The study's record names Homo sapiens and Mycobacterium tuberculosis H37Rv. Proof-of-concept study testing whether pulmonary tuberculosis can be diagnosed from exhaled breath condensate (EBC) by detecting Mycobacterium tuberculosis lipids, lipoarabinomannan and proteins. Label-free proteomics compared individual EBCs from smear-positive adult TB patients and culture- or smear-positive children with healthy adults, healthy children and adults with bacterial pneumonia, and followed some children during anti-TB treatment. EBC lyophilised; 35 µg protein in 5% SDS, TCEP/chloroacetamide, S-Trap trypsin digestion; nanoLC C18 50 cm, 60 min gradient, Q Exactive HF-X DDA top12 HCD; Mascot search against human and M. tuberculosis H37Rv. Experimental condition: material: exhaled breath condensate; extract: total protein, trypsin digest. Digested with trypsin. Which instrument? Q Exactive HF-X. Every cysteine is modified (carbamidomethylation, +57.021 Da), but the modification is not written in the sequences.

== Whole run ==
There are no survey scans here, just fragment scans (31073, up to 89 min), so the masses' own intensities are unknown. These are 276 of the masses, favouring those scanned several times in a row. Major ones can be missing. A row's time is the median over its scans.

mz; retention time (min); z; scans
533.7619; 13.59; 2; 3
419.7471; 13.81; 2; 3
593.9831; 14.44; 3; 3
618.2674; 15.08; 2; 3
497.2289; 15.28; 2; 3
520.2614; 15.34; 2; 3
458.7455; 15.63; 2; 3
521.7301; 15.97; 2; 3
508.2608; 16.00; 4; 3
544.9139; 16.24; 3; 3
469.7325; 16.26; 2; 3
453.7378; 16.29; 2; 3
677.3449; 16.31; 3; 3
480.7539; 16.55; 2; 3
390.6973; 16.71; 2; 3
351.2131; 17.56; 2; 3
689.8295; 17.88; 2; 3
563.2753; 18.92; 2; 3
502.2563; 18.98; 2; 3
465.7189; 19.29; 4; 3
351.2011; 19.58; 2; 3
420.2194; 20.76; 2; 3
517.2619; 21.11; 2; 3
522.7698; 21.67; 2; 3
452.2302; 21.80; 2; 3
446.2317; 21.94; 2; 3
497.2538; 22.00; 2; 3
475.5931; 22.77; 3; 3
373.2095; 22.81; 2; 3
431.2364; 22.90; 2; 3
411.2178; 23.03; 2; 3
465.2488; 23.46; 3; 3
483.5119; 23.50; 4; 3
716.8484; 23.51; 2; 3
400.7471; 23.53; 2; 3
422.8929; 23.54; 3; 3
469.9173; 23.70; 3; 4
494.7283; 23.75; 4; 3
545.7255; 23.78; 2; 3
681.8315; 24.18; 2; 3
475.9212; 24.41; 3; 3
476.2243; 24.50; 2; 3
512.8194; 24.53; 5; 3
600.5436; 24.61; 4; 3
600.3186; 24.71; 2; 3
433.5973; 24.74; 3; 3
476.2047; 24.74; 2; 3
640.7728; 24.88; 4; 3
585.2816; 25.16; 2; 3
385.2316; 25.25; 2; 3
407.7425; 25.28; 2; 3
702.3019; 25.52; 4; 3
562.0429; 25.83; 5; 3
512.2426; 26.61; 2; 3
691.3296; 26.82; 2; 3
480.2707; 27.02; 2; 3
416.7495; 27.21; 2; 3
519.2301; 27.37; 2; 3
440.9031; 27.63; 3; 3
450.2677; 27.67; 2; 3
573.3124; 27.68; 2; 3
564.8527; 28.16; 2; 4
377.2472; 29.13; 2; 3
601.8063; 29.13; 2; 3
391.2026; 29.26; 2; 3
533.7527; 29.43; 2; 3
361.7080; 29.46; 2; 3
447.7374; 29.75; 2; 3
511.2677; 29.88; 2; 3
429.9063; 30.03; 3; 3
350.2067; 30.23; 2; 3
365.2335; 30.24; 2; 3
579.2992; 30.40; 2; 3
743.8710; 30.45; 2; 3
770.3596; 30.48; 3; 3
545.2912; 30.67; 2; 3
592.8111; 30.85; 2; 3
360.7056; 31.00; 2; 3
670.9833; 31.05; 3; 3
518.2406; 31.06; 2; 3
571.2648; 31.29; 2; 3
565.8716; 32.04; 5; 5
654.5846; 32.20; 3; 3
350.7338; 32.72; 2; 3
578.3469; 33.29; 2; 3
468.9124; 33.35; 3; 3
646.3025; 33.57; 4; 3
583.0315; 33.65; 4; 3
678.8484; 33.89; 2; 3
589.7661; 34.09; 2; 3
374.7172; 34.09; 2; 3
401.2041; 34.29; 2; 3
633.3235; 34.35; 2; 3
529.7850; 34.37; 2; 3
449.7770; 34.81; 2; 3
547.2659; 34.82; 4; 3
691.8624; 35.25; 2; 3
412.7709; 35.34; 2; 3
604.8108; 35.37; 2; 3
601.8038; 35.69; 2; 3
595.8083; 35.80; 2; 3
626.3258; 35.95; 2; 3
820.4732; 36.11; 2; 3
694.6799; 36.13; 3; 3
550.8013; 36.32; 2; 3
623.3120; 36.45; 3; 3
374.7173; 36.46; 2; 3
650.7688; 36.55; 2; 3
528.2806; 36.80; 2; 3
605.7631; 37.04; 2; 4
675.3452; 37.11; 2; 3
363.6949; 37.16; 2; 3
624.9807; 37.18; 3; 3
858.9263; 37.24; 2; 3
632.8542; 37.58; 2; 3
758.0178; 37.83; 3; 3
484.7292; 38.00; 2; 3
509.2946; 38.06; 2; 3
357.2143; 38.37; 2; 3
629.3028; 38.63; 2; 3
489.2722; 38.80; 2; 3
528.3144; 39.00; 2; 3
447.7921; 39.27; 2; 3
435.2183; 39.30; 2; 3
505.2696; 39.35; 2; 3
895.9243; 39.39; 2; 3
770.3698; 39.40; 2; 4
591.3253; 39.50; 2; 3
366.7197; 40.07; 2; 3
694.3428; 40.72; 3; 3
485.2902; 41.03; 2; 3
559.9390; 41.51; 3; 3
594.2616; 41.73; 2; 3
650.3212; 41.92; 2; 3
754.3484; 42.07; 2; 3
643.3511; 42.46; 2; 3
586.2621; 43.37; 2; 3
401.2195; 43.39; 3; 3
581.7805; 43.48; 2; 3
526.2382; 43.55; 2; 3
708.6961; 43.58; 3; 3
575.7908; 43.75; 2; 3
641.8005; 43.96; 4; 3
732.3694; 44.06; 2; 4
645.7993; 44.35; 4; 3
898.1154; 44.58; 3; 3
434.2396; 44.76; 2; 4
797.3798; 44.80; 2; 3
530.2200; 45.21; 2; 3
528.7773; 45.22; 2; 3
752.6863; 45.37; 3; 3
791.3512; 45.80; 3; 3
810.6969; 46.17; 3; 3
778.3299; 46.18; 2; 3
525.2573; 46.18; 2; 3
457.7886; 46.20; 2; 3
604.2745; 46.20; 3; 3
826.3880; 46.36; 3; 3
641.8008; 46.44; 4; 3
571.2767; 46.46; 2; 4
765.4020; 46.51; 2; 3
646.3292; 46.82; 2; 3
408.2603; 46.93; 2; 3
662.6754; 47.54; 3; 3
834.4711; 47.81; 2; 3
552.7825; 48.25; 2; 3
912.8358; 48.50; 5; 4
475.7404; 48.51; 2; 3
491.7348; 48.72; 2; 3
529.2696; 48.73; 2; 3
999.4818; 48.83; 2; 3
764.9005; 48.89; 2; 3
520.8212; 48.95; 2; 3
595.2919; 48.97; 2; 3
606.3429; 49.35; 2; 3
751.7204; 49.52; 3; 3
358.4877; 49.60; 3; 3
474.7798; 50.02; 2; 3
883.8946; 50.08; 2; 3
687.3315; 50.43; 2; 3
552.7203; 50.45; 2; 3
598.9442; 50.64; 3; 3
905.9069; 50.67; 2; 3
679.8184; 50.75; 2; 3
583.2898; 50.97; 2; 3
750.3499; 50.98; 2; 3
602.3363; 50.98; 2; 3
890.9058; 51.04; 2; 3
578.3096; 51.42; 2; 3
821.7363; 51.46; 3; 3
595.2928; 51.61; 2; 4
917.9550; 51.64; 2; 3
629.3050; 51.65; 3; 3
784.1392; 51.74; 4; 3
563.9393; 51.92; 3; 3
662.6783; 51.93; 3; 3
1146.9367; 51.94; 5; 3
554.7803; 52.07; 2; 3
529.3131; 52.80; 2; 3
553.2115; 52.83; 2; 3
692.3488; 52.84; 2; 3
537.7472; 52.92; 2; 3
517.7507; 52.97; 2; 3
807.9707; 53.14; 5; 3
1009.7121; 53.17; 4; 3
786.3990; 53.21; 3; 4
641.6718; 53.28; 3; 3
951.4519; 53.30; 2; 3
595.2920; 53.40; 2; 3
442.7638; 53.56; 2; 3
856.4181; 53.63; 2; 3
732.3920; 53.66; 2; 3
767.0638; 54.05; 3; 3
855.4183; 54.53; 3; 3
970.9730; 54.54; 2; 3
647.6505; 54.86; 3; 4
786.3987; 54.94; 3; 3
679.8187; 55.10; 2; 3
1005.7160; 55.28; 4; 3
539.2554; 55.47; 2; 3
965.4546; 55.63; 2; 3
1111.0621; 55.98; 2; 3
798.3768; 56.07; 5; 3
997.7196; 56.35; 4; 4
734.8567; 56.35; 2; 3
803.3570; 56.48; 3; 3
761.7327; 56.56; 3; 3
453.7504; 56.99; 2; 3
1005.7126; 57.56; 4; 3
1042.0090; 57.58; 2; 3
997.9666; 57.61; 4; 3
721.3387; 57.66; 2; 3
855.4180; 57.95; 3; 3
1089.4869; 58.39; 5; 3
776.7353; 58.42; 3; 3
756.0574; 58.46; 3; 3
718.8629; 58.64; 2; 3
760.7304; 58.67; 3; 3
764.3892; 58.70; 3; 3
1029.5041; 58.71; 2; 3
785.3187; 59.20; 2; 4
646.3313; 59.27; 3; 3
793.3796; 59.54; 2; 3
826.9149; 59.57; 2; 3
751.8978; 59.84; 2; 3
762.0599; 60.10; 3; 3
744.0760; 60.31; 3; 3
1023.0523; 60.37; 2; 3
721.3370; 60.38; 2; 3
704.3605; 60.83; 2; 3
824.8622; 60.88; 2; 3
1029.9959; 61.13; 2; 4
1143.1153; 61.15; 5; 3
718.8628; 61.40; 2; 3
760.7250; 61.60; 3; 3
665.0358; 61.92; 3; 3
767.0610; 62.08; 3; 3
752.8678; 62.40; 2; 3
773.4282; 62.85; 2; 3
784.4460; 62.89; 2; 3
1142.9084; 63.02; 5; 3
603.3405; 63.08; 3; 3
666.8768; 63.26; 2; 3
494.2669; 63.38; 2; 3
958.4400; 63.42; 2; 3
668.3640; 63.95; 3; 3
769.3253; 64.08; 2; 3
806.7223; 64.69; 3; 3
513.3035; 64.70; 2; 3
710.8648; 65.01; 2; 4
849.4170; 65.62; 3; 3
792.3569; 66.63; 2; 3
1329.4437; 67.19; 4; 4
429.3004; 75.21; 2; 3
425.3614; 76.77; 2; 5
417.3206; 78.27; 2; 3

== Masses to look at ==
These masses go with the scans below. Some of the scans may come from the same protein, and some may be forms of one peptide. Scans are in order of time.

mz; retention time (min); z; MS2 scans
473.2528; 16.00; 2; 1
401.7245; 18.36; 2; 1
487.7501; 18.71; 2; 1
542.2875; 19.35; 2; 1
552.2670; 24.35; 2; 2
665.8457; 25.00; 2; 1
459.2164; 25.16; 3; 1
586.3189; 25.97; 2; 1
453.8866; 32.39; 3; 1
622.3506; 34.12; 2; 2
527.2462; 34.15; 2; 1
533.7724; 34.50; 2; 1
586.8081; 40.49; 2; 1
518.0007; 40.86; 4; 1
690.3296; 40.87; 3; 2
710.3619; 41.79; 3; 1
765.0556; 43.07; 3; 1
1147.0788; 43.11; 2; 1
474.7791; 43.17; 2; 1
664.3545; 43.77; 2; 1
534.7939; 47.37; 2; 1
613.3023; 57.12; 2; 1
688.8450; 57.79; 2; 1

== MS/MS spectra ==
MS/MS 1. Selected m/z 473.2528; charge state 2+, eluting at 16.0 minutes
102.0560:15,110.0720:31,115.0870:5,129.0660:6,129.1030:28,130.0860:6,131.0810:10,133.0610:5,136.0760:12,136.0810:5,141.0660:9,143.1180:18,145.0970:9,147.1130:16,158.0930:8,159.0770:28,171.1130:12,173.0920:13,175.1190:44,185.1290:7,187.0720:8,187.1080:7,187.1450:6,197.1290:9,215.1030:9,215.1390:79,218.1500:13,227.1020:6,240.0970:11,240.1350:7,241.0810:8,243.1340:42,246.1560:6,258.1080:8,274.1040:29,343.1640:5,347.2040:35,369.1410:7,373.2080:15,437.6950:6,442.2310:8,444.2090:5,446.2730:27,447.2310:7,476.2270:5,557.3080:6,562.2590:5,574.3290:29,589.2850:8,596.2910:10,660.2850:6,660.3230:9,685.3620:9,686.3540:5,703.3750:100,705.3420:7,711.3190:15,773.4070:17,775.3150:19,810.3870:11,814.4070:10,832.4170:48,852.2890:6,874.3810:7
Fragment ions: {"y1+": 175.1190, "y2+": 246.1560, "y3+": 347.2040, "y4+": 446.2730, "y5+": 574.3290, "y6+": 703.3750, "y7+": 832.4170, "b2+": 243.1340, "y1-NH3+": 158.0930, "y5-NH3+": 557.3080, "y6-H2O+": 685.3620, "y6-NH3+": 686.3540, "y7-H2O+": 814.4070, "a2+": 215.1390, "int. TA-CO": 145.0970, "int. TA": 173.0920, "int. EQ-H2O": 240.0970, "int. EQ": 258.1080, "immonium E": 102.0560}
Match: LEEQVTAR, near certain
Protein: 3-methyl-2-oxobutanoate dehydrogenase subunit alpha (bkdA, P9WIS3, Mycobacterium tuberculosis)

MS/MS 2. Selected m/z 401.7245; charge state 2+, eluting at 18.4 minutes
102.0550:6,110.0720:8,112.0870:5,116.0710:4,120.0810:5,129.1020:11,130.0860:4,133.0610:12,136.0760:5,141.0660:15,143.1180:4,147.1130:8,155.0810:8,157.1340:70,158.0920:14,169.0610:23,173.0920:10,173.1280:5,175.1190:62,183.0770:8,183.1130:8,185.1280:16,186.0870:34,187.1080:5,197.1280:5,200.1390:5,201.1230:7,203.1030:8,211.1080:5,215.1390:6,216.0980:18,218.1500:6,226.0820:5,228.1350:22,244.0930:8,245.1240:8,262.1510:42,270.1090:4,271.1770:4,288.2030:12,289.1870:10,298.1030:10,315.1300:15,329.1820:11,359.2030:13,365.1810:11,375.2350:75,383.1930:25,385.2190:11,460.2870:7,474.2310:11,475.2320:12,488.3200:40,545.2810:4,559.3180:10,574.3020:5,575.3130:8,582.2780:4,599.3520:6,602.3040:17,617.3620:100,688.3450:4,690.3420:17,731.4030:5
Fragment ions: {"y1+": 175.1190, "y2+": 262.1510, "y3+": 375.2350, "y4+": 488.3200, "y5+": 617.3620, "y6+": 731.4030, "b2+": 186.0870, "b3+": 315.1300, "y2-NH3+": 245.1240, "y5-H2O+": 599.3520, "b2-NH3+": 169.0610, "b3-NH3+": 298.1030, "a2+": 158.0920, "int. LS-CO": 173.1280, "int. LS-H2O": 183.1130, "int. LS": 201.1230, "int. NE-CO": 216.0980, "int. NE-H2O": 226.0820, "int. NE": 244.0930, "immonium E": 102.0550, "immonium R-NH3": 112.0870}
Match: ANEILSR, near certain
Protein: Protease Rv3090 (Rv3090, O05769, Mycobacterium tuberculosis) (or a close relative)

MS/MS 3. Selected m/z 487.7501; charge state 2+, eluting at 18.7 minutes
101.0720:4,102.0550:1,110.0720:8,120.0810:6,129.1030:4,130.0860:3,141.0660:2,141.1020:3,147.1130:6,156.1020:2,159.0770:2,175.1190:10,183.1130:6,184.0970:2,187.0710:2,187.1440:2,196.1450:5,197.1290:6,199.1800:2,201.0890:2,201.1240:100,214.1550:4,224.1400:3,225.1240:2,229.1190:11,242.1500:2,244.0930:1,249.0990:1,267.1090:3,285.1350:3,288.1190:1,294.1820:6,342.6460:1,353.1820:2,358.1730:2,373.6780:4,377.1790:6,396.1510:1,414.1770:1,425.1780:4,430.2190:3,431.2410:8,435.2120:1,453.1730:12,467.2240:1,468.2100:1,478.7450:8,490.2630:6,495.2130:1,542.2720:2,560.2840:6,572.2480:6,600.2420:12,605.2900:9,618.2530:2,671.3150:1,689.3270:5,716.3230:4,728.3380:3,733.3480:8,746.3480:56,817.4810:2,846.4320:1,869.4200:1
Fragment ions: {"y1+": 175.1190, "y3+": 377.1790, "y4+": 490.2630, "y5+": 605.2900, "y6+": 733.3480, "y7+": 846.4320, "b2+": 242.1500, "y6-NH3+": 716.3230, "y6-H2O++": 358.1730, "b2-H2O+": 224.1400, "b2-NH3+": 225.1240, "b3-NH3+": 353.1820, "b4-H2O+": 467.2240, "b4-NH3+": 468.2100, "a1+": 101.0720, "a2+": 214.1550, "prec-H2O++": 478.7450}
Match: QLQDLSDR, near certain
Protein: Thioesterase TesA (tesA, P9WQD5, Mycobacterium tuberculosis)

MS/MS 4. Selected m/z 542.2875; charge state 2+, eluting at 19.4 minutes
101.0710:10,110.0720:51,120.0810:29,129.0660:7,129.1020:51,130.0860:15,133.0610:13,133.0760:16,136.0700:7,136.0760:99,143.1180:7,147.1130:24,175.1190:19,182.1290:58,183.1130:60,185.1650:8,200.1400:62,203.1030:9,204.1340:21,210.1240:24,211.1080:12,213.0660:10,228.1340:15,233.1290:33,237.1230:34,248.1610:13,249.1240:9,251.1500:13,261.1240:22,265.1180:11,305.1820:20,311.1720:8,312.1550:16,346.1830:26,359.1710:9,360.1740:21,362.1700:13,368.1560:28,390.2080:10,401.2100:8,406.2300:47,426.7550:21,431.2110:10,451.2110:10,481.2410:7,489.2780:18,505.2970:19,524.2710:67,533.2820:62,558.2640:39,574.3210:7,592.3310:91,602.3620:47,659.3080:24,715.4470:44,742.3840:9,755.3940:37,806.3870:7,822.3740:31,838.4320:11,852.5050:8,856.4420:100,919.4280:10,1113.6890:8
Fragment ions: {"y1+": 147.1130, "y2+": 248.1610, "y3+": 305.1820, "y4+": 406.2300, "y5+": 505.2970, "y6+": 592.3310, "y7+": 755.3940, "y8+": 856.4420, "b2+": 228.1340, "y1-H2O+": 129.1020, "y1-NH3+": 130.0860, "y6-H2O+": 574.3210, "y8-H2O+": 838.4320, "b2-H2O+": 210.1240, "b2-NH3+": 211.1080, "b3-H2O+": 311.1720, "b3-NH3+": 312.1550, "a1+": 101.0710, "a2+": 200.1400, "prec-H2O++": 533.2820, "int. TY-CO": 237.1230, "int. TY": 265.1180, "immonium Y": 136.0760}
Match: QVTYSVTGTK, near certain
Protein: Probable transport accessory protein MmpS3 (mmpS3, P9WJT1, Mycobacterium tuberculosis)

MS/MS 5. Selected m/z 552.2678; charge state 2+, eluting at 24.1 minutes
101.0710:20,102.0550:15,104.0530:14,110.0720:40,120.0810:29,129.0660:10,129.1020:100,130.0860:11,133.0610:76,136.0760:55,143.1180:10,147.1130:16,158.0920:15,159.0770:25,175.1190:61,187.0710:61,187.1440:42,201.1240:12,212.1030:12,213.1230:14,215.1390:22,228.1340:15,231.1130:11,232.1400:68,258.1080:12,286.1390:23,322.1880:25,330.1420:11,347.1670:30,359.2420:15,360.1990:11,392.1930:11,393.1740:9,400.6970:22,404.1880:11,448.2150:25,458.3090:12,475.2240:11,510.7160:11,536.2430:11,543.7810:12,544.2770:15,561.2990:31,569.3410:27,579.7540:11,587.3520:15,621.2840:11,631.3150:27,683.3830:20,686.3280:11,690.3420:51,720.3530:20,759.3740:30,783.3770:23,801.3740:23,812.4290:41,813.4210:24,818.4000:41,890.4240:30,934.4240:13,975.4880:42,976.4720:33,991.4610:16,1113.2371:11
Fragment ions: {"y1+": 175.1190, "y2+": 232.1400, "y3+": 347.1670, "y4+": 448.2150, "y5+": 561.2990, "y6+": 690.3420, "y7+": 818.4000, "b2+": 187.0710, "b3+": 286.1390, "y1-NH3+": 158.0920, "y3-NH3+": 330.1420, "y5-NH3+": 544.2770, "y7-NH3+": 801.3740, "y7-H2O++": 400.6970, "a2+": 159.0770, "immonium Q": 101.0710, "immonium E": 102.0550}
Match: DAVQELTN[+0.9840]GR, near certain
Protein: Probable NADPH quinone oxidoreductase FadB4 (NADPH:quinone reductase) (Zeta-crystallin) (fadB4, P95185, Mycobacterium tuberculosis)

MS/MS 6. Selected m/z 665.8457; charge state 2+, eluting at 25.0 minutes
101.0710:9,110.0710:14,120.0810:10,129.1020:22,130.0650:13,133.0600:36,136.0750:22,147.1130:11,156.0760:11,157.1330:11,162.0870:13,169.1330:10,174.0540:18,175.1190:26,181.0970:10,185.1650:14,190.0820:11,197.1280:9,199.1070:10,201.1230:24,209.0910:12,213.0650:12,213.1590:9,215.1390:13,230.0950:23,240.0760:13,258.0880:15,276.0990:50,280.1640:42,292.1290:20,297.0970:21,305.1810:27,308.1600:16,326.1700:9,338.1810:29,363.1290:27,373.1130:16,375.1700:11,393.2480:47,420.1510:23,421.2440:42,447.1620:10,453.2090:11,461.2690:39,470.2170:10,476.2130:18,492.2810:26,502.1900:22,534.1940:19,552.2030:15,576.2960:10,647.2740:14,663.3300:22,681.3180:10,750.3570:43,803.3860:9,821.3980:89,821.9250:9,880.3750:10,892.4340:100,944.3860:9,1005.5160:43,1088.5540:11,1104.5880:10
Fragment ions: {"y1+": 147.1130, "y3+": 305.1810, "y5+": 461.2690, "y6+": 576.2960, "y7+": 663.3300, "y8+": 750.3570, "y9+": 821.3980, "y10+": 892.4340, "y11+": 1005.5160, "y12+": 1104.5880, "b3+": 326.1700, "y1-H2O+": 129.1020, "y9-H2O+": 803.3860, "b2-H2O+": 209.0910, "b3-H2O+": 308.1600, "b4-H2O+": 421.2440, "b5-H2O+": 492.2810, "a2+": 199.1070}
Match: EPVLAASSDGVGTK, near certain
Protein: Phosphoribosylformylglycinamidine cyclo-ligase (purM, I6Y4V6, Mycobacterium tuberculosis)

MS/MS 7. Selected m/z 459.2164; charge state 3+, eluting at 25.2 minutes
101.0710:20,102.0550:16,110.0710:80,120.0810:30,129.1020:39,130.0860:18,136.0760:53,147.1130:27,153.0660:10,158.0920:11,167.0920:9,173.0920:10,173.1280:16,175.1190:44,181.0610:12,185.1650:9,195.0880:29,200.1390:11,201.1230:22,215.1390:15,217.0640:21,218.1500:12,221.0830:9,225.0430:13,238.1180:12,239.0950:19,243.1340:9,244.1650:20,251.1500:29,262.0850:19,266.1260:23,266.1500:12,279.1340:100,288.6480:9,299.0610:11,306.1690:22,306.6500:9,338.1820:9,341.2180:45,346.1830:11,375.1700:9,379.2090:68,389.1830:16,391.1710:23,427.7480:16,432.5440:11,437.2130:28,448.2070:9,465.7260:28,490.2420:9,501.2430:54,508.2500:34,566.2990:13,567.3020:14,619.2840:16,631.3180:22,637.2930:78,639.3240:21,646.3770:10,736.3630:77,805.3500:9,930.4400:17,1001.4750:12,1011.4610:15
Fragment ions: {"y1+": 175.1190, "y3+": 379.2090, "y4+": 508.2500, "y5+": 637.2930, "y6+": 736.3630, "y7++": 437.2130, "y8+": 930.4400, "y8++": 465.7260, "y9+": 1001.4750, "y9++": 501.2430, "b2+": 262.0850, "b3+": 375.1700, "y1-NH3+": 158.0920, "y4-H2O+": 490.2420, "y5-H2O+": 619.2840, "int. GH-CO": 167.0920, "int. GH": 195.0880, "int. AGH": 266.1260, "immonium E": 102.0550, "immonium H": 110.0710, "immonium F": 120.0810}
Match: M[+15.9949]NLAGHVEEFGR, very likely
Protein: Phosphoribosylformylglycinamidine cyclo-ligase (purM, I6Y4V6, Mycobacterium tuberculosis)

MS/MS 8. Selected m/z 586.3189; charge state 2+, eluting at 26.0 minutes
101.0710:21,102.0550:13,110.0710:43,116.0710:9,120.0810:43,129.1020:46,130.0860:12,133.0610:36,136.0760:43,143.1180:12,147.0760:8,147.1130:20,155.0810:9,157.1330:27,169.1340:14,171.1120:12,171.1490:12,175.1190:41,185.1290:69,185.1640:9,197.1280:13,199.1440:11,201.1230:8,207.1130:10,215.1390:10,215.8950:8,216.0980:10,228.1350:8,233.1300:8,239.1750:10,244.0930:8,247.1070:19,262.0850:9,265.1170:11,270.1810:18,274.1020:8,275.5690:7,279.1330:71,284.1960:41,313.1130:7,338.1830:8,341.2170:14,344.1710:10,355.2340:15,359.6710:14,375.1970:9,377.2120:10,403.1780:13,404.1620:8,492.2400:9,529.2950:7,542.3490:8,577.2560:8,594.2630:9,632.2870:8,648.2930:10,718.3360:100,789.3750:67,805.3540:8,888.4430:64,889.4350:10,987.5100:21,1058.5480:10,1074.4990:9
Fragment ions: {"y1+": 175.1190, "y3+": 377.2120, "y4+": 492.2400, "y6+": 718.3360, "y6++": 359.6710, "y7+": 789.3750, "y8+": 888.4430, "y9+": 987.5100, "y10+": 1058.5480, "b2+": 185.1290, "b3+": 284.1960, "a2+": 157.1330, "int. AVV": 270.1810, "int. AVVA": 341.2170, "immonium E": 102.0550}
Match: IAVVAPEDTTR, near certain
Protein: Phosphoribosylformylglycinamidine cyclo-ligase (purM, I6Y4V6, Mycobacterium tuberculosis)

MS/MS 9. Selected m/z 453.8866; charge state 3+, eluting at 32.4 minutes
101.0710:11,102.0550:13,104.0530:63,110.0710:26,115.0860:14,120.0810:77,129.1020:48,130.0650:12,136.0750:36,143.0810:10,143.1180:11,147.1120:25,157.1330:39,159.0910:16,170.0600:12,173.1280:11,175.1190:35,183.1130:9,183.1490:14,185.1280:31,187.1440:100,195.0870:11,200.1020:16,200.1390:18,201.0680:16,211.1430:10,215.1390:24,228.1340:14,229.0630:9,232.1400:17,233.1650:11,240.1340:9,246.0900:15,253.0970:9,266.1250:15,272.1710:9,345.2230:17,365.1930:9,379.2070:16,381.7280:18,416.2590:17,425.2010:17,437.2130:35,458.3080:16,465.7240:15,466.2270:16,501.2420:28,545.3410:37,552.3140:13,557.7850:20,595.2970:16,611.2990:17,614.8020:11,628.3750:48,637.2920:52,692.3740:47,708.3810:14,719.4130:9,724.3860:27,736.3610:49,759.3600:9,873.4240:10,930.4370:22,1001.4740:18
Relative to scan 7, the neutral mass is about 15.99 Da lighter. The peaks in common include that scan's y3+, y5+, y6+, y7++, y8+, y8++, y9+ and y9++. Moved by the same mass: scan 7's b2+ to 246.0900.
Fragment ions: {"y1+": 175.1190, "y2+": 232.1400, "y3+": 379.2070, "y5+": 637.2920, "y6+": 736.3610, "y7+": 873.4240, "y7++": 437.2130, "y8+": 930.4370, "y8++": 465.7240, "y9+": 1001.4740, "y9++": 501.2420, "y10++": 557.7850, "y11++": 614.8020, "b2+": 246.0900, "b2-NH3+": 229.0630, "int. AGH": 266.1250, "int. AGHV": 365.1930, "immonium E": 102.0550, "immonium M": 104.0530, "immonium H": 110.0710, "immonium F": 120.0810, "y8++ isotope": 466.2270}
Match: MNLAGHVEEFGR, near certain
Protein: Phosphoribosylformylglycinamidine cyclo-ligase (purM, I6Y4V6, Mycobacterium tuberculosis)

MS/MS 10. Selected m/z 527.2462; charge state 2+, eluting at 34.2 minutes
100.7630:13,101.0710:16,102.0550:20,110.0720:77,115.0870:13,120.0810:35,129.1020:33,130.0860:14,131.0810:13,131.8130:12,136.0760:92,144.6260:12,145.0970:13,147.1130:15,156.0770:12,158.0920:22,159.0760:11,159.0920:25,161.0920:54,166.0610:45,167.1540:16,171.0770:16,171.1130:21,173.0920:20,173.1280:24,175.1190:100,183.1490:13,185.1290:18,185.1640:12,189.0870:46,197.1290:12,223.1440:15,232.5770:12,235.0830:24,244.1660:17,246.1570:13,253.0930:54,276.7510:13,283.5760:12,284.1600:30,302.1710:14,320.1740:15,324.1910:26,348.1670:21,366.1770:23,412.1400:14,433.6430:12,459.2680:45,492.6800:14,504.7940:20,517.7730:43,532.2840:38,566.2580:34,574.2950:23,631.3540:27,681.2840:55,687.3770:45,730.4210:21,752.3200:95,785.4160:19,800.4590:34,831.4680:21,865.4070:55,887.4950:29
Fragment ions: {"y1+": 175.1190, "y4+": 566.2580, "y5+": 681.2840, "y6+": 752.3200, "y7+": 865.4070, "b2+": 189.0870, "b3+": 302.1710, "y1-NH3+": 158.0920, "b2-H2O+": 171.0770, "b3-H2O+": 284.1600, "a2+": 161.0920, "immonium E": 102.0550, "immonium F": 120.0810}
Match: TSLADEFDR, near certain
Protein: Phenolphthiocerol/phthiocerol polyketide synthase subunit B (ppsB, P9WQE5, Mycobacterium tuberculosis)

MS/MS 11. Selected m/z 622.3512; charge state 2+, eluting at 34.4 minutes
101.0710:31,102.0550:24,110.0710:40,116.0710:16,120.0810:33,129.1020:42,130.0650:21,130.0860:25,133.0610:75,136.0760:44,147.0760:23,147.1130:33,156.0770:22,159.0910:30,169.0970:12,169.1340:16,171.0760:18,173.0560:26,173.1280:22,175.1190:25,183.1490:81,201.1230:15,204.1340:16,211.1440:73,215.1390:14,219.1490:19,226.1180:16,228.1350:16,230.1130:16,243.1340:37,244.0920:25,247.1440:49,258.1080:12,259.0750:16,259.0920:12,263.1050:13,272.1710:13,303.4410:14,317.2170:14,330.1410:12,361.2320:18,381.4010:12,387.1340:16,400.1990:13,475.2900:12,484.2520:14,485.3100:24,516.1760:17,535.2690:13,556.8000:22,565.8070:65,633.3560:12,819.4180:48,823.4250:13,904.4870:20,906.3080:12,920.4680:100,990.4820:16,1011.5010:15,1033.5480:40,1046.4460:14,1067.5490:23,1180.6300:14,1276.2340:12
Fragment ions: {"y1+": 147.1130, "y2+": 204.1340, "y3+": 317.2170, "y5+": 475.2900, "y7+": 633.3560, "y9+": 819.4180, "y10+": 920.4680, "y11+": 1033.5480, "y12++": 565.8070, "b2+": 211.1440, "y1-H2O+": 129.1020, "y1-NH3+": 130.0860, "y12-H2O++": 556.8000, "a2+": 183.1490, "int. GLG": 228.1350, "int. GEG": 244.0920, "immonium E": 102.0550}
Match: LPLTGEGTTGLGK, near certain
Protein: Putative coenzyme F420-dependent oxidoreductase Rv3520c (Rv3520c, O53565, Mycobacterium tuberculosis)

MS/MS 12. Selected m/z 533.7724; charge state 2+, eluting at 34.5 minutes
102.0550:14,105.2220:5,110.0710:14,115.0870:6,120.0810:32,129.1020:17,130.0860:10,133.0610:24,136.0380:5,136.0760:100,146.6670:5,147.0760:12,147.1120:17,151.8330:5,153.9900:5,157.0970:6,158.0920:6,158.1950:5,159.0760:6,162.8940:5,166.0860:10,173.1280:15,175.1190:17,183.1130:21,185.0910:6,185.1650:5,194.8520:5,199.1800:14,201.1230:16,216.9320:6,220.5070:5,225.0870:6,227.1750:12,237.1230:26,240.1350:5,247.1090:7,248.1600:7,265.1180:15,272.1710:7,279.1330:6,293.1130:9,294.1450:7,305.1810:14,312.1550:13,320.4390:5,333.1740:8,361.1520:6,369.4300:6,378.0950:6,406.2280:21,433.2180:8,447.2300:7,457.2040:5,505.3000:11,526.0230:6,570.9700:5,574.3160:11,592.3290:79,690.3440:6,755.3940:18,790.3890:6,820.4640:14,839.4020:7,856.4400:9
Against scan 4, the neutral mass is about 17.03 Da lighter. Recurring here: that scan's y1+, y2+, y3+, y4+, y5+, y6+, y7+ and y8+.
Fragment ions: {"y1+": 147.1120, "y2+": 248.1600, "y3+": 305.1810, "y4+": 406.2280, "y5+": 505.3000, "y6+": 592.3290, "y7+": 755.3940, "y8+": 856.4400, "b3+": 312.1550, "y1-H2O+": 129.1020, "y1-NH3+": 130.0860, "y6-H2O+": 574.3160, "b3-H2O+": 294.1450, "b4-H2O+": 457.2040, "a2+": 183.1130, "int. TG": 159.0760, "int. VT-CO": 173.1280, "int. VT": 201.1230, "int. TY-CO": 237.1230, "int. TY-H2O": 247.1090, "int. TY": 265.1180, "immonium Y": 136.0760}
Match: [-17.0265]-QVTYSVTGTK, near certain
Protein: Probable transport accessory protein MmpS3 (mmpS3, P9WJT1, Mycobacterium tuberculosis)

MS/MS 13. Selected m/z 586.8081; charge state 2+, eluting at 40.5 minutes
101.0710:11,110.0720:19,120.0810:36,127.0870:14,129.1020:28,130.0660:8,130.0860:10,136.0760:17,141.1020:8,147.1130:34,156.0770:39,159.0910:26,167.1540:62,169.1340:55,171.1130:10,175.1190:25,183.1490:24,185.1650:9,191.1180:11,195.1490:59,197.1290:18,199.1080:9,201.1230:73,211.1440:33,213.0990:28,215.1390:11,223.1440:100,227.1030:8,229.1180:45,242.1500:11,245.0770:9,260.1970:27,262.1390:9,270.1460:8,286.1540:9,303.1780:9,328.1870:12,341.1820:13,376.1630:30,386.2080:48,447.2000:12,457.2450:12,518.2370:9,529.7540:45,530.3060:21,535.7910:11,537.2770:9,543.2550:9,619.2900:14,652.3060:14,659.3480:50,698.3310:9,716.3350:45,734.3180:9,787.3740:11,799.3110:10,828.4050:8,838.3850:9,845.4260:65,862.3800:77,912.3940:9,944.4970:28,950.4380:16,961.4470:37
Fragment ions: {"y1+": 175.1190, "y2+": 303.1780, "y4+": 530.3060, "y5+": 659.3480, "y6+": 845.4260, "y7+": 944.4970, "b2+": 229.1180, "b3+": 328.1870, "y2-NH3+": 286.1540, "y6-NH3+": 828.4050, "a2+": 201.1230, "int. VWEQ": 543.2550, "immonium Q": 101.0710, "immonium W": 159.0910}
Match: DIVWEQVQR, near certain
Protein: ESX-1 secretion-associated protein EspG1 (espG1, P96210, Mycobacterium tuberculosis)

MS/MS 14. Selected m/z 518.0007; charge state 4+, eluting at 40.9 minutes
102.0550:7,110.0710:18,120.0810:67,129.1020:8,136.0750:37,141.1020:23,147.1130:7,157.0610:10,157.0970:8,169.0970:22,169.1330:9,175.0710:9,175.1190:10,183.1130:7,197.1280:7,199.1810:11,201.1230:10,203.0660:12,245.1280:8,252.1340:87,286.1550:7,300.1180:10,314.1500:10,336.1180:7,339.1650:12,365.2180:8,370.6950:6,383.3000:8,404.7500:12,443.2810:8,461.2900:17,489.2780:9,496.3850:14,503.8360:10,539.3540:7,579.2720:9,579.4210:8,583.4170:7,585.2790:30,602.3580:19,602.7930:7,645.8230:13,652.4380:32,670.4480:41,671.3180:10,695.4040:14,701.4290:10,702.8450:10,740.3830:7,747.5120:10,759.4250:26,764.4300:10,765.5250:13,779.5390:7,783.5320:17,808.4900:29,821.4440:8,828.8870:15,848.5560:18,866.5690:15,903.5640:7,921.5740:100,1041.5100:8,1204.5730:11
Fragment ions: {"y1+": 175.1190, "y5+": 740.3830, "y5++": 370.6950, "y8+": 1041.5100, "y9+": 1204.5730, "y9++": 602.7930, "y10++": 671.3180, "y13++": 828.8870, "y14+++": 585.2790, "b2+": 203.0660, "a2+": 175.0710, "immonium E": 102.0550, "immonium H": 110.0710, "immonium Y": 136.0750}
Match: SDIPSDLHYTAEHEWIR, near certain
Protein: Glycine cleavage system H protein (gcvH, P9WN55, Mycobacterium tuberculosis)

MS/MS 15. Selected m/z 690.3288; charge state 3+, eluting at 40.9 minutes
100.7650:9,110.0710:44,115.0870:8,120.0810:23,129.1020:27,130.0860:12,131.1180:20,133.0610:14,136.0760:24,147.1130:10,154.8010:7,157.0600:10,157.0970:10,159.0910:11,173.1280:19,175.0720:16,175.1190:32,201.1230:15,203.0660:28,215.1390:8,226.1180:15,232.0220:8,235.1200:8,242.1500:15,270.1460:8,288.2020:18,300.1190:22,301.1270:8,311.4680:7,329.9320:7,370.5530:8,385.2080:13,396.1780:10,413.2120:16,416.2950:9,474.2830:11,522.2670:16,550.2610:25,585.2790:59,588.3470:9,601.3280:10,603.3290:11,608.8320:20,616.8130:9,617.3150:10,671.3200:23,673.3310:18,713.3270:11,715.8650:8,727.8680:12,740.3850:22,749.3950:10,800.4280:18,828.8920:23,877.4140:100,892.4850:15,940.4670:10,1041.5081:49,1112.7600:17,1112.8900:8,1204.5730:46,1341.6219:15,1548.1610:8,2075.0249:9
The same neutral mass as scan 14, at another charge and at about the same time. Shared peaks include scan 14's b2+, y1+, y5+, y8+, y9+, y10++, y13++ and y14+++.
Fragment ions: {"y1+": 175.1190, "y2+": 288.2020, "y3+": 474.2830, "y4+": 603.3290, "y5+": 740.3850, "y7+": 940.4670, "y8+": 1041.5081, "y9+": 1204.5730, "y10+": 1341.6219, "y10++": 671.3200, "y11++": 727.8680, "y13++": 828.8920, "y14++": 877.4140, "y14+++": 585.2790, "b2+": 203.0660, "a2+": 175.0720, "int. PSD": 300.1190, "int. HY": 301.1270, "int. PSDLH": 550.2610, "int. PSDLHY": 713.3270, "immonium H": 110.0710, "immonium Y": 136.0760, "immonium W": 159.0910}
Match: SDIPSDLHYTAEHEWIR, near certain
Protein: Glycine cleavage system H protein (gcvH, P9WN55, Mycobacterium tuberculosis)

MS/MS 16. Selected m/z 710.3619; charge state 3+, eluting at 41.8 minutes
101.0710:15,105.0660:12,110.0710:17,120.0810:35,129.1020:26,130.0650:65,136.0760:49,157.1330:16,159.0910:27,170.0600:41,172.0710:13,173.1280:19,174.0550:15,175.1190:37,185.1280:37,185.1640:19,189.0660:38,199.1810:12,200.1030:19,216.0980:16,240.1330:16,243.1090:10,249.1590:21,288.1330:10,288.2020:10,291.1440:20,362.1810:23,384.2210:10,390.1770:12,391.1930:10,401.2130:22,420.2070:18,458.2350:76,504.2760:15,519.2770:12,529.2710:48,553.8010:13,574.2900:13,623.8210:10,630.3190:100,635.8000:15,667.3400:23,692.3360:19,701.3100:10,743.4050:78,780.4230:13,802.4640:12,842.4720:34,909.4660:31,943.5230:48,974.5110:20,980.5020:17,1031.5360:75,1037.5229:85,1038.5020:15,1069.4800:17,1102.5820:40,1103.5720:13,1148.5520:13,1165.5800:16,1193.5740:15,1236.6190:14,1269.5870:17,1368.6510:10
Fragment ions: {"y1+": 175.1190, "y3+": 401.2130, "y4+": 458.2350, "y6+": 630.3190, "y7+": 743.4050, "y8+": 842.4720, "y9+": 943.5230, "b7+": 701.3100, "b2-H2O+": 240.1330, "b11-H2O+": 1069.4800, "b13-H2O+": 1269.5870, "b13-NH3++": 635.8000, "b14-H2O+": 1368.6510}
Match: EKEAADGIEGSVTVLTAGPER, very likely
Protein: Electron transfer flavoprotein subunit beta (etfB, P9WNG7, Mycobacterium tuberculosis)

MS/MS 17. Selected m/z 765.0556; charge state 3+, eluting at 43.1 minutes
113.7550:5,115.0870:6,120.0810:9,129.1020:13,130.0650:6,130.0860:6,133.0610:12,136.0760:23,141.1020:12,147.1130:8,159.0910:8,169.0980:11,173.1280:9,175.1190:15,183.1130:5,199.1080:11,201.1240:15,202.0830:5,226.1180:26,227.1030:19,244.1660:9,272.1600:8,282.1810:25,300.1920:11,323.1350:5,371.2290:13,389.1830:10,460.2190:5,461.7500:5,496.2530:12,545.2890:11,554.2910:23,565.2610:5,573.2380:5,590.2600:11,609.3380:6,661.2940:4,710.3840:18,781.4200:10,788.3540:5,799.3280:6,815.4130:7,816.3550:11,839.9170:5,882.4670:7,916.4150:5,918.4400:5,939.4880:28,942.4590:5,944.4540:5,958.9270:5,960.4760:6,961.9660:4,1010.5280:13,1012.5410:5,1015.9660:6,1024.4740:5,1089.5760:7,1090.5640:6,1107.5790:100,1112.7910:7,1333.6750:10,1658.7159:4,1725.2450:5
Fragment ions: {"y1+": 175.1190, "y4+": 496.2530, "y5+": 609.3380, "y6+": 710.3840, "y7+": 781.4200, "y8+": 882.4670, "y9+": 939.4880, "y10+": 1010.5280, "y11+": 1107.5790, "y11++": 554.2910, "y13+": 1333.6750, "y18++": 961.9660, "b2+": 201.1240, "b3+": 300.1920, "b4+": 371.2290, "b9+": 960.4760, "y11-H2O+": 1089.5760, "y11-H2O++": 545.2890, "b2-H2O+": 183.1130, "b3-H2O+": 282.1810, "a2+": 173.1280, "int. AP-CO": 141.1020, "int. AP": 169.0980, "int. PE-CO": 199.1080, "int. SN": 202.0830, "int. PQ": 226.1180, "int. PE": 227.1030, "int. TVA": 272.1600, "int. PQY": 389.1830, "int. APQY": 460.2190, "int. PQYSN": 590.2600, "immonium Y": 136.0760}
Match: VTVAPQYSNPEPAGTATITGYR, near certain
Protein: Probable conserved lipoprotein LpqG (lpqG, I6X7X3, Mycobacterium tuberculosis)

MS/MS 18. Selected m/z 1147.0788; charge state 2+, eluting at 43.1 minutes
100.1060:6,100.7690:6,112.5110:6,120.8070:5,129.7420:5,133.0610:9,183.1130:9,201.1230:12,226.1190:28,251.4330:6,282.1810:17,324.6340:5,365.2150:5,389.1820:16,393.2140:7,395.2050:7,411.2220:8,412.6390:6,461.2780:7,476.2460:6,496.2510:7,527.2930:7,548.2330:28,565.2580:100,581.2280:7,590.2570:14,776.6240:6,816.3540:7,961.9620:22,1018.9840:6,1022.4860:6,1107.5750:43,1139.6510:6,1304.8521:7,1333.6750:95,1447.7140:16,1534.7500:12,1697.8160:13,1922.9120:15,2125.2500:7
Same neutral mass as scan 17, at another charge and at about the same time. Shared peaks include that scan's b2+, y4+, y11+, y13+ and y18++.
Fragment ions: {"y3+": 395.2050, "y4+": 496.2510, "y11+": 1107.5750, "y13+": 1333.6750, "y14+": 1447.7140, "y15+": 1534.7500, "y16+": 1697.8160, "y18+": 1922.9120, "y18++": 961.9620, "b2+": 201.1230, "b2-H2O+": 183.1130, "b3-H2O+": 282.1810, "int. PQ": 226.1190, "int. PQY": 389.1820, "int. PQYSN": 590.2570}
Match: VTVAPQYSNPEPAGTATITGYR, very likely
Protein: Probable conserved lipoprotein LpqG (lpqG, I6X7X3, Mycobacterium tuberculosis)

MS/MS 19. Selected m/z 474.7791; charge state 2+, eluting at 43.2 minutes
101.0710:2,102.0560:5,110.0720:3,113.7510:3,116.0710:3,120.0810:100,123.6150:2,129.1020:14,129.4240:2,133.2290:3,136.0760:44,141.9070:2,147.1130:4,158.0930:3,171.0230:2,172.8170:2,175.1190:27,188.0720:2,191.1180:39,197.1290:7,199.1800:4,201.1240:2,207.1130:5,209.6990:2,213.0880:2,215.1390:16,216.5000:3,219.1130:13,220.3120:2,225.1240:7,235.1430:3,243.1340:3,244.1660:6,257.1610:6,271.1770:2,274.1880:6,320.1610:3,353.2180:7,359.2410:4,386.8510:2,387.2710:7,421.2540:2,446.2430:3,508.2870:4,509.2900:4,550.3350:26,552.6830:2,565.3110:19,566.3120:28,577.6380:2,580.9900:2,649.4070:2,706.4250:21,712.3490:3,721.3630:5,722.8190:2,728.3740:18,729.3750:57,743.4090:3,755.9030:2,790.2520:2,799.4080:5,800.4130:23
Fragment ions: {"y1+": 175.1190, "y2+": 274.1880, "y3+": 387.2710, "y4+": 550.3350, "y5+": 649.4070, "y6+": 706.4250, "b2+": 243.1340, "y1-NH3+": 158.0930, "y2-NH3+": 257.1610, "b2-H2O+": 225.1240, "a1+": 102.0560, "a2+": 215.1390, "int. GVY": 320.1610, "immonium Y": 136.0760}
Match: ELGVYLVR, near certain
Protein: 3-methyl-2-oxobutanoate dehydrogenase subunit alpha (bkdA, P9WIS3, Mycobacterium tuberculosis)

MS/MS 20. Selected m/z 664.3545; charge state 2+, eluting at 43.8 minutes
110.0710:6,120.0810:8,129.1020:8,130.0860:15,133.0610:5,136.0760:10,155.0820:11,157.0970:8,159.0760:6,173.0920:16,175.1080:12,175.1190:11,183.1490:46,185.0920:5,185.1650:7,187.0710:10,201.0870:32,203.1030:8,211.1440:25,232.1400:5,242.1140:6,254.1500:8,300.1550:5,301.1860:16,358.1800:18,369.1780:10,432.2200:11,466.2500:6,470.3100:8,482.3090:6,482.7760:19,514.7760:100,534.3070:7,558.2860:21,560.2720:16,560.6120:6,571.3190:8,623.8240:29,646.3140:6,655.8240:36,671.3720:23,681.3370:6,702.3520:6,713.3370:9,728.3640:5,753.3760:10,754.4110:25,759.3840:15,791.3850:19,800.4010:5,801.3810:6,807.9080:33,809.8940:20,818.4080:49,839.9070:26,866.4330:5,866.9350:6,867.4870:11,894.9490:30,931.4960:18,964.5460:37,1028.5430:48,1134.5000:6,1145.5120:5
Fragment ions: {"y3+": 301.1860, "y6+": 558.2860, "y7+": 671.3720, "y8+": 818.4080, "y9+": 931.4960, "y9++": 466.2500, "y10+": 1028.5430, "y10++": 514.7760, "y11++": 571.3190, "b2+": 187.0710, "b3+": 300.1550, "y1-H2O+": 129.1020, "y1-NH3+": 130.0860, "y8-CH4SO+": 754.4110, "y8-H2O+": 800.4010, "y8-NH3+": 801.3810, "y9-CH4SO+": 867.4870, "y10-CH4SO+": 964.5460, "y10-CH4SO++": 482.7760, "a2+": 159.0760, "int. PIM[+15.9949]": 358.1800}
Match: ADIPIM[+15.9949]LGAEGPK, very likely
Protein: Putative coenzyme F420-dependent oxidoreductase Rv3520c (Rv3520c, O53565, Mycobacterium tuberculosis)

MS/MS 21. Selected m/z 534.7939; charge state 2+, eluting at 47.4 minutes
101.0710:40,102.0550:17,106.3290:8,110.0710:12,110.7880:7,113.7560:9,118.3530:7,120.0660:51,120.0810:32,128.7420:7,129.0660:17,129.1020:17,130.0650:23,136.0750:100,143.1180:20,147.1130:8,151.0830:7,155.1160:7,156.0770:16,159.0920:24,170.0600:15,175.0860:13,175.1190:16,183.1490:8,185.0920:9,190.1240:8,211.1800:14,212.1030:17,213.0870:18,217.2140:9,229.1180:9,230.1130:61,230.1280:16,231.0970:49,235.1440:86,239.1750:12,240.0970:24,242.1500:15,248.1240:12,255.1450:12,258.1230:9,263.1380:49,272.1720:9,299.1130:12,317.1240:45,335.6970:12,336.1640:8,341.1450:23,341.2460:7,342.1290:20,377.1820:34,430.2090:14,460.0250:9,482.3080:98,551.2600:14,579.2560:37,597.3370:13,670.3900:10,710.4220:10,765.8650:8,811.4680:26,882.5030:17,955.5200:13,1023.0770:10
Fragment ions: {"y1+": 175.1190, "y2+": 272.1720, "y4+": 482.3080, "y5+": 597.3370, "y6+": 710.4220, "y7+": 811.4680, "y8+": 882.5030, "b2+": 258.1230, "y2-NH3+": 255.1450, "a2+": 230.1280, "immonium W": 159.0920}
Match: WATLDPIPR, near certain
Protein: 3-methyl-2-oxobutanoate dehydrogenase subunit alpha (bkdA, P9WIS3, Mycobacterium tuberculosis)

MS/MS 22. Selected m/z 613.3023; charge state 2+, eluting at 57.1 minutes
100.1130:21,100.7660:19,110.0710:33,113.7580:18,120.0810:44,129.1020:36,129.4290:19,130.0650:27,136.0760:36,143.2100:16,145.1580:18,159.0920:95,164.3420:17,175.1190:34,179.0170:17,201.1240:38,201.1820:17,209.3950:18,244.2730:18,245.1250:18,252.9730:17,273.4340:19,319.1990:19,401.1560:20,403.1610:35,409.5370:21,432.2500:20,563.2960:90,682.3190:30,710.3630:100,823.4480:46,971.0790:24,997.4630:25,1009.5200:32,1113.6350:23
Fragment ions: {"y1+": 175.1190, "y4+": 563.2960, "y5+": 710.3630, "y6+": 823.4480, "y7+": 1009.5200, "b3+": 403.1610, "immonium F": 120.0810, "immonium Y": 136.0760, "immonium W": 159.0920}
Match: TDWLFPQYR, near certain
Protein: 3-methyl-2-oxobutanoate dehydrogenase subunit alpha (bkdA, P9WIS3, Mycobacterium tuberculosis)

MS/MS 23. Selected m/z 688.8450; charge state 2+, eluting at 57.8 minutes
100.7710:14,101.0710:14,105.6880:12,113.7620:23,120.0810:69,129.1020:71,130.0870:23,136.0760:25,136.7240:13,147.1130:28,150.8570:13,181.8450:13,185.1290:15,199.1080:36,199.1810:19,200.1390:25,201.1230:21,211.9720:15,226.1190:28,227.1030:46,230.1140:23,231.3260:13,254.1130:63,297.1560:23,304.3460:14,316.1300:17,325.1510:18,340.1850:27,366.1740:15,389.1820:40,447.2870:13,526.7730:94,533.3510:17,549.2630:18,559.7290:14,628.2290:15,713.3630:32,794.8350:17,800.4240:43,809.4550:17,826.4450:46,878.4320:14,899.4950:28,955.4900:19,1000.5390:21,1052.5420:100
Fragment ions: {"y1+": 147.1130, "y5+": 713.3630, "y6+": 826.4450, "y7+": 955.4900, "y8+": 1052.5420, "y8++": 526.7730, "b3+": 254.1130, "b4+": 325.1510, "y1-H2O+": 129.1020, "y1-NH3+": 130.0870, "y4-NH3+": 549.2630, "a3+": 226.1190, "a4+": 297.1560, "int. PE-CO": 199.1080, "int. PE": 227.1030, "int. PEL": 340.1850, "immonium Q": 101.0710, "immonium F": 120.0810, "immonium Y": 136.0760}
Match: [-17.0265]-QAAAPELFQQYK, near certain
Protein: Protease Rv3090 (Rv3090, O05769, Mycobacterium tuberculosis)

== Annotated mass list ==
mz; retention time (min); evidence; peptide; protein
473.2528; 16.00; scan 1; LEEQVTAR; bkdA
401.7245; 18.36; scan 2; ANEILSR; Rv3090 (or a close relative)
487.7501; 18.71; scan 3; QLQDLSDR; tesA
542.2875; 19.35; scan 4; QVTYSVTGTK; mmpS3
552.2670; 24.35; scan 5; DAVQELTN[+0.9840]GR; fadB4
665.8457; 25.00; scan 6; EPVLAASSDGVGTK; purM
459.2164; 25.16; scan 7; M[+15.9949]NLAGHVEEFGR; purM
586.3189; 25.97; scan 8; IAVVAPEDTTR; purM
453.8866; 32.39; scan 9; MNLAGHVEEFGR; purM
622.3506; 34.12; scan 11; LPLTGEGTTGLGK; Rv3520c
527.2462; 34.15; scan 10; TSLADEFDR; ppsB
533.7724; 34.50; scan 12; [-17.0265]-QVTYSVTGTK; mmpS3
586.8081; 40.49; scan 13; DIVWEQVQR; espG1
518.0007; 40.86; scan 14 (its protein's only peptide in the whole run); SDIPSDLHYTAEHEWIR; gcvH (rests on one peptide)
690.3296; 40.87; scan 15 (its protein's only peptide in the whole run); SDIPSDLHYTAEHEWIR; gcvH (rests on one peptide)
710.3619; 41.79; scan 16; EKEAADGIEGSVTVLTAGPER; etfB
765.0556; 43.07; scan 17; VTVAPQYSNPEPAGTATITGYR; lpqG
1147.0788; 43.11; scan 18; VTVAPQYSNPEPAGTATITGYR; lpqG
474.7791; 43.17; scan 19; ELGVYLVR; bkdA
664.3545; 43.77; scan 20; ADIPIM[+15.9949]LGAEGPK; Rv3520c
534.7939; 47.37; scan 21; WATLDPIPR; bkdA
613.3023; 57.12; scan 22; TDWLFPQYR; bkdA
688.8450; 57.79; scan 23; [-17.0265]-QAAAPELFQQYK; Rv3090

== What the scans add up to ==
- Scans 1, 19, 21 and 22: 4 peptides of 3-methyl-2-oxobutanoate dehydrogenase subunit alpha (bkdA, P9WIS3, Mycobacterium tuberculosis). These scans cover residues 93-109, 287-295 and 310-317 of its 367 residues.
- Scans 2 and 23: 2 peptides of Protease Rv3090 (Rv3090, O05769, Mycobacterium tuberculosis). These scans cover residues 133-144 and 247-253 of its 295 residues. 1 of the peptides could also come from a close relative.
- Scans 6, 7, 8 and 9: 3 peptides of Phosphoribosylformylglycinamidine cyclo-ligase (purM, I6Y4V6, Mycobacterium tuberculosis). These scans cover residues 67-80, 217-228 and 317-327 of its 364 residues.
- Scans 11 and 20: 2 peptides of Putative coenzyme F420-dependent oxidoreductase Rv3520c (Rv3520c, O53565, Mycobacterium tuberculosis). These scans cover residues 146-158 and 169-181 of its 347 residues.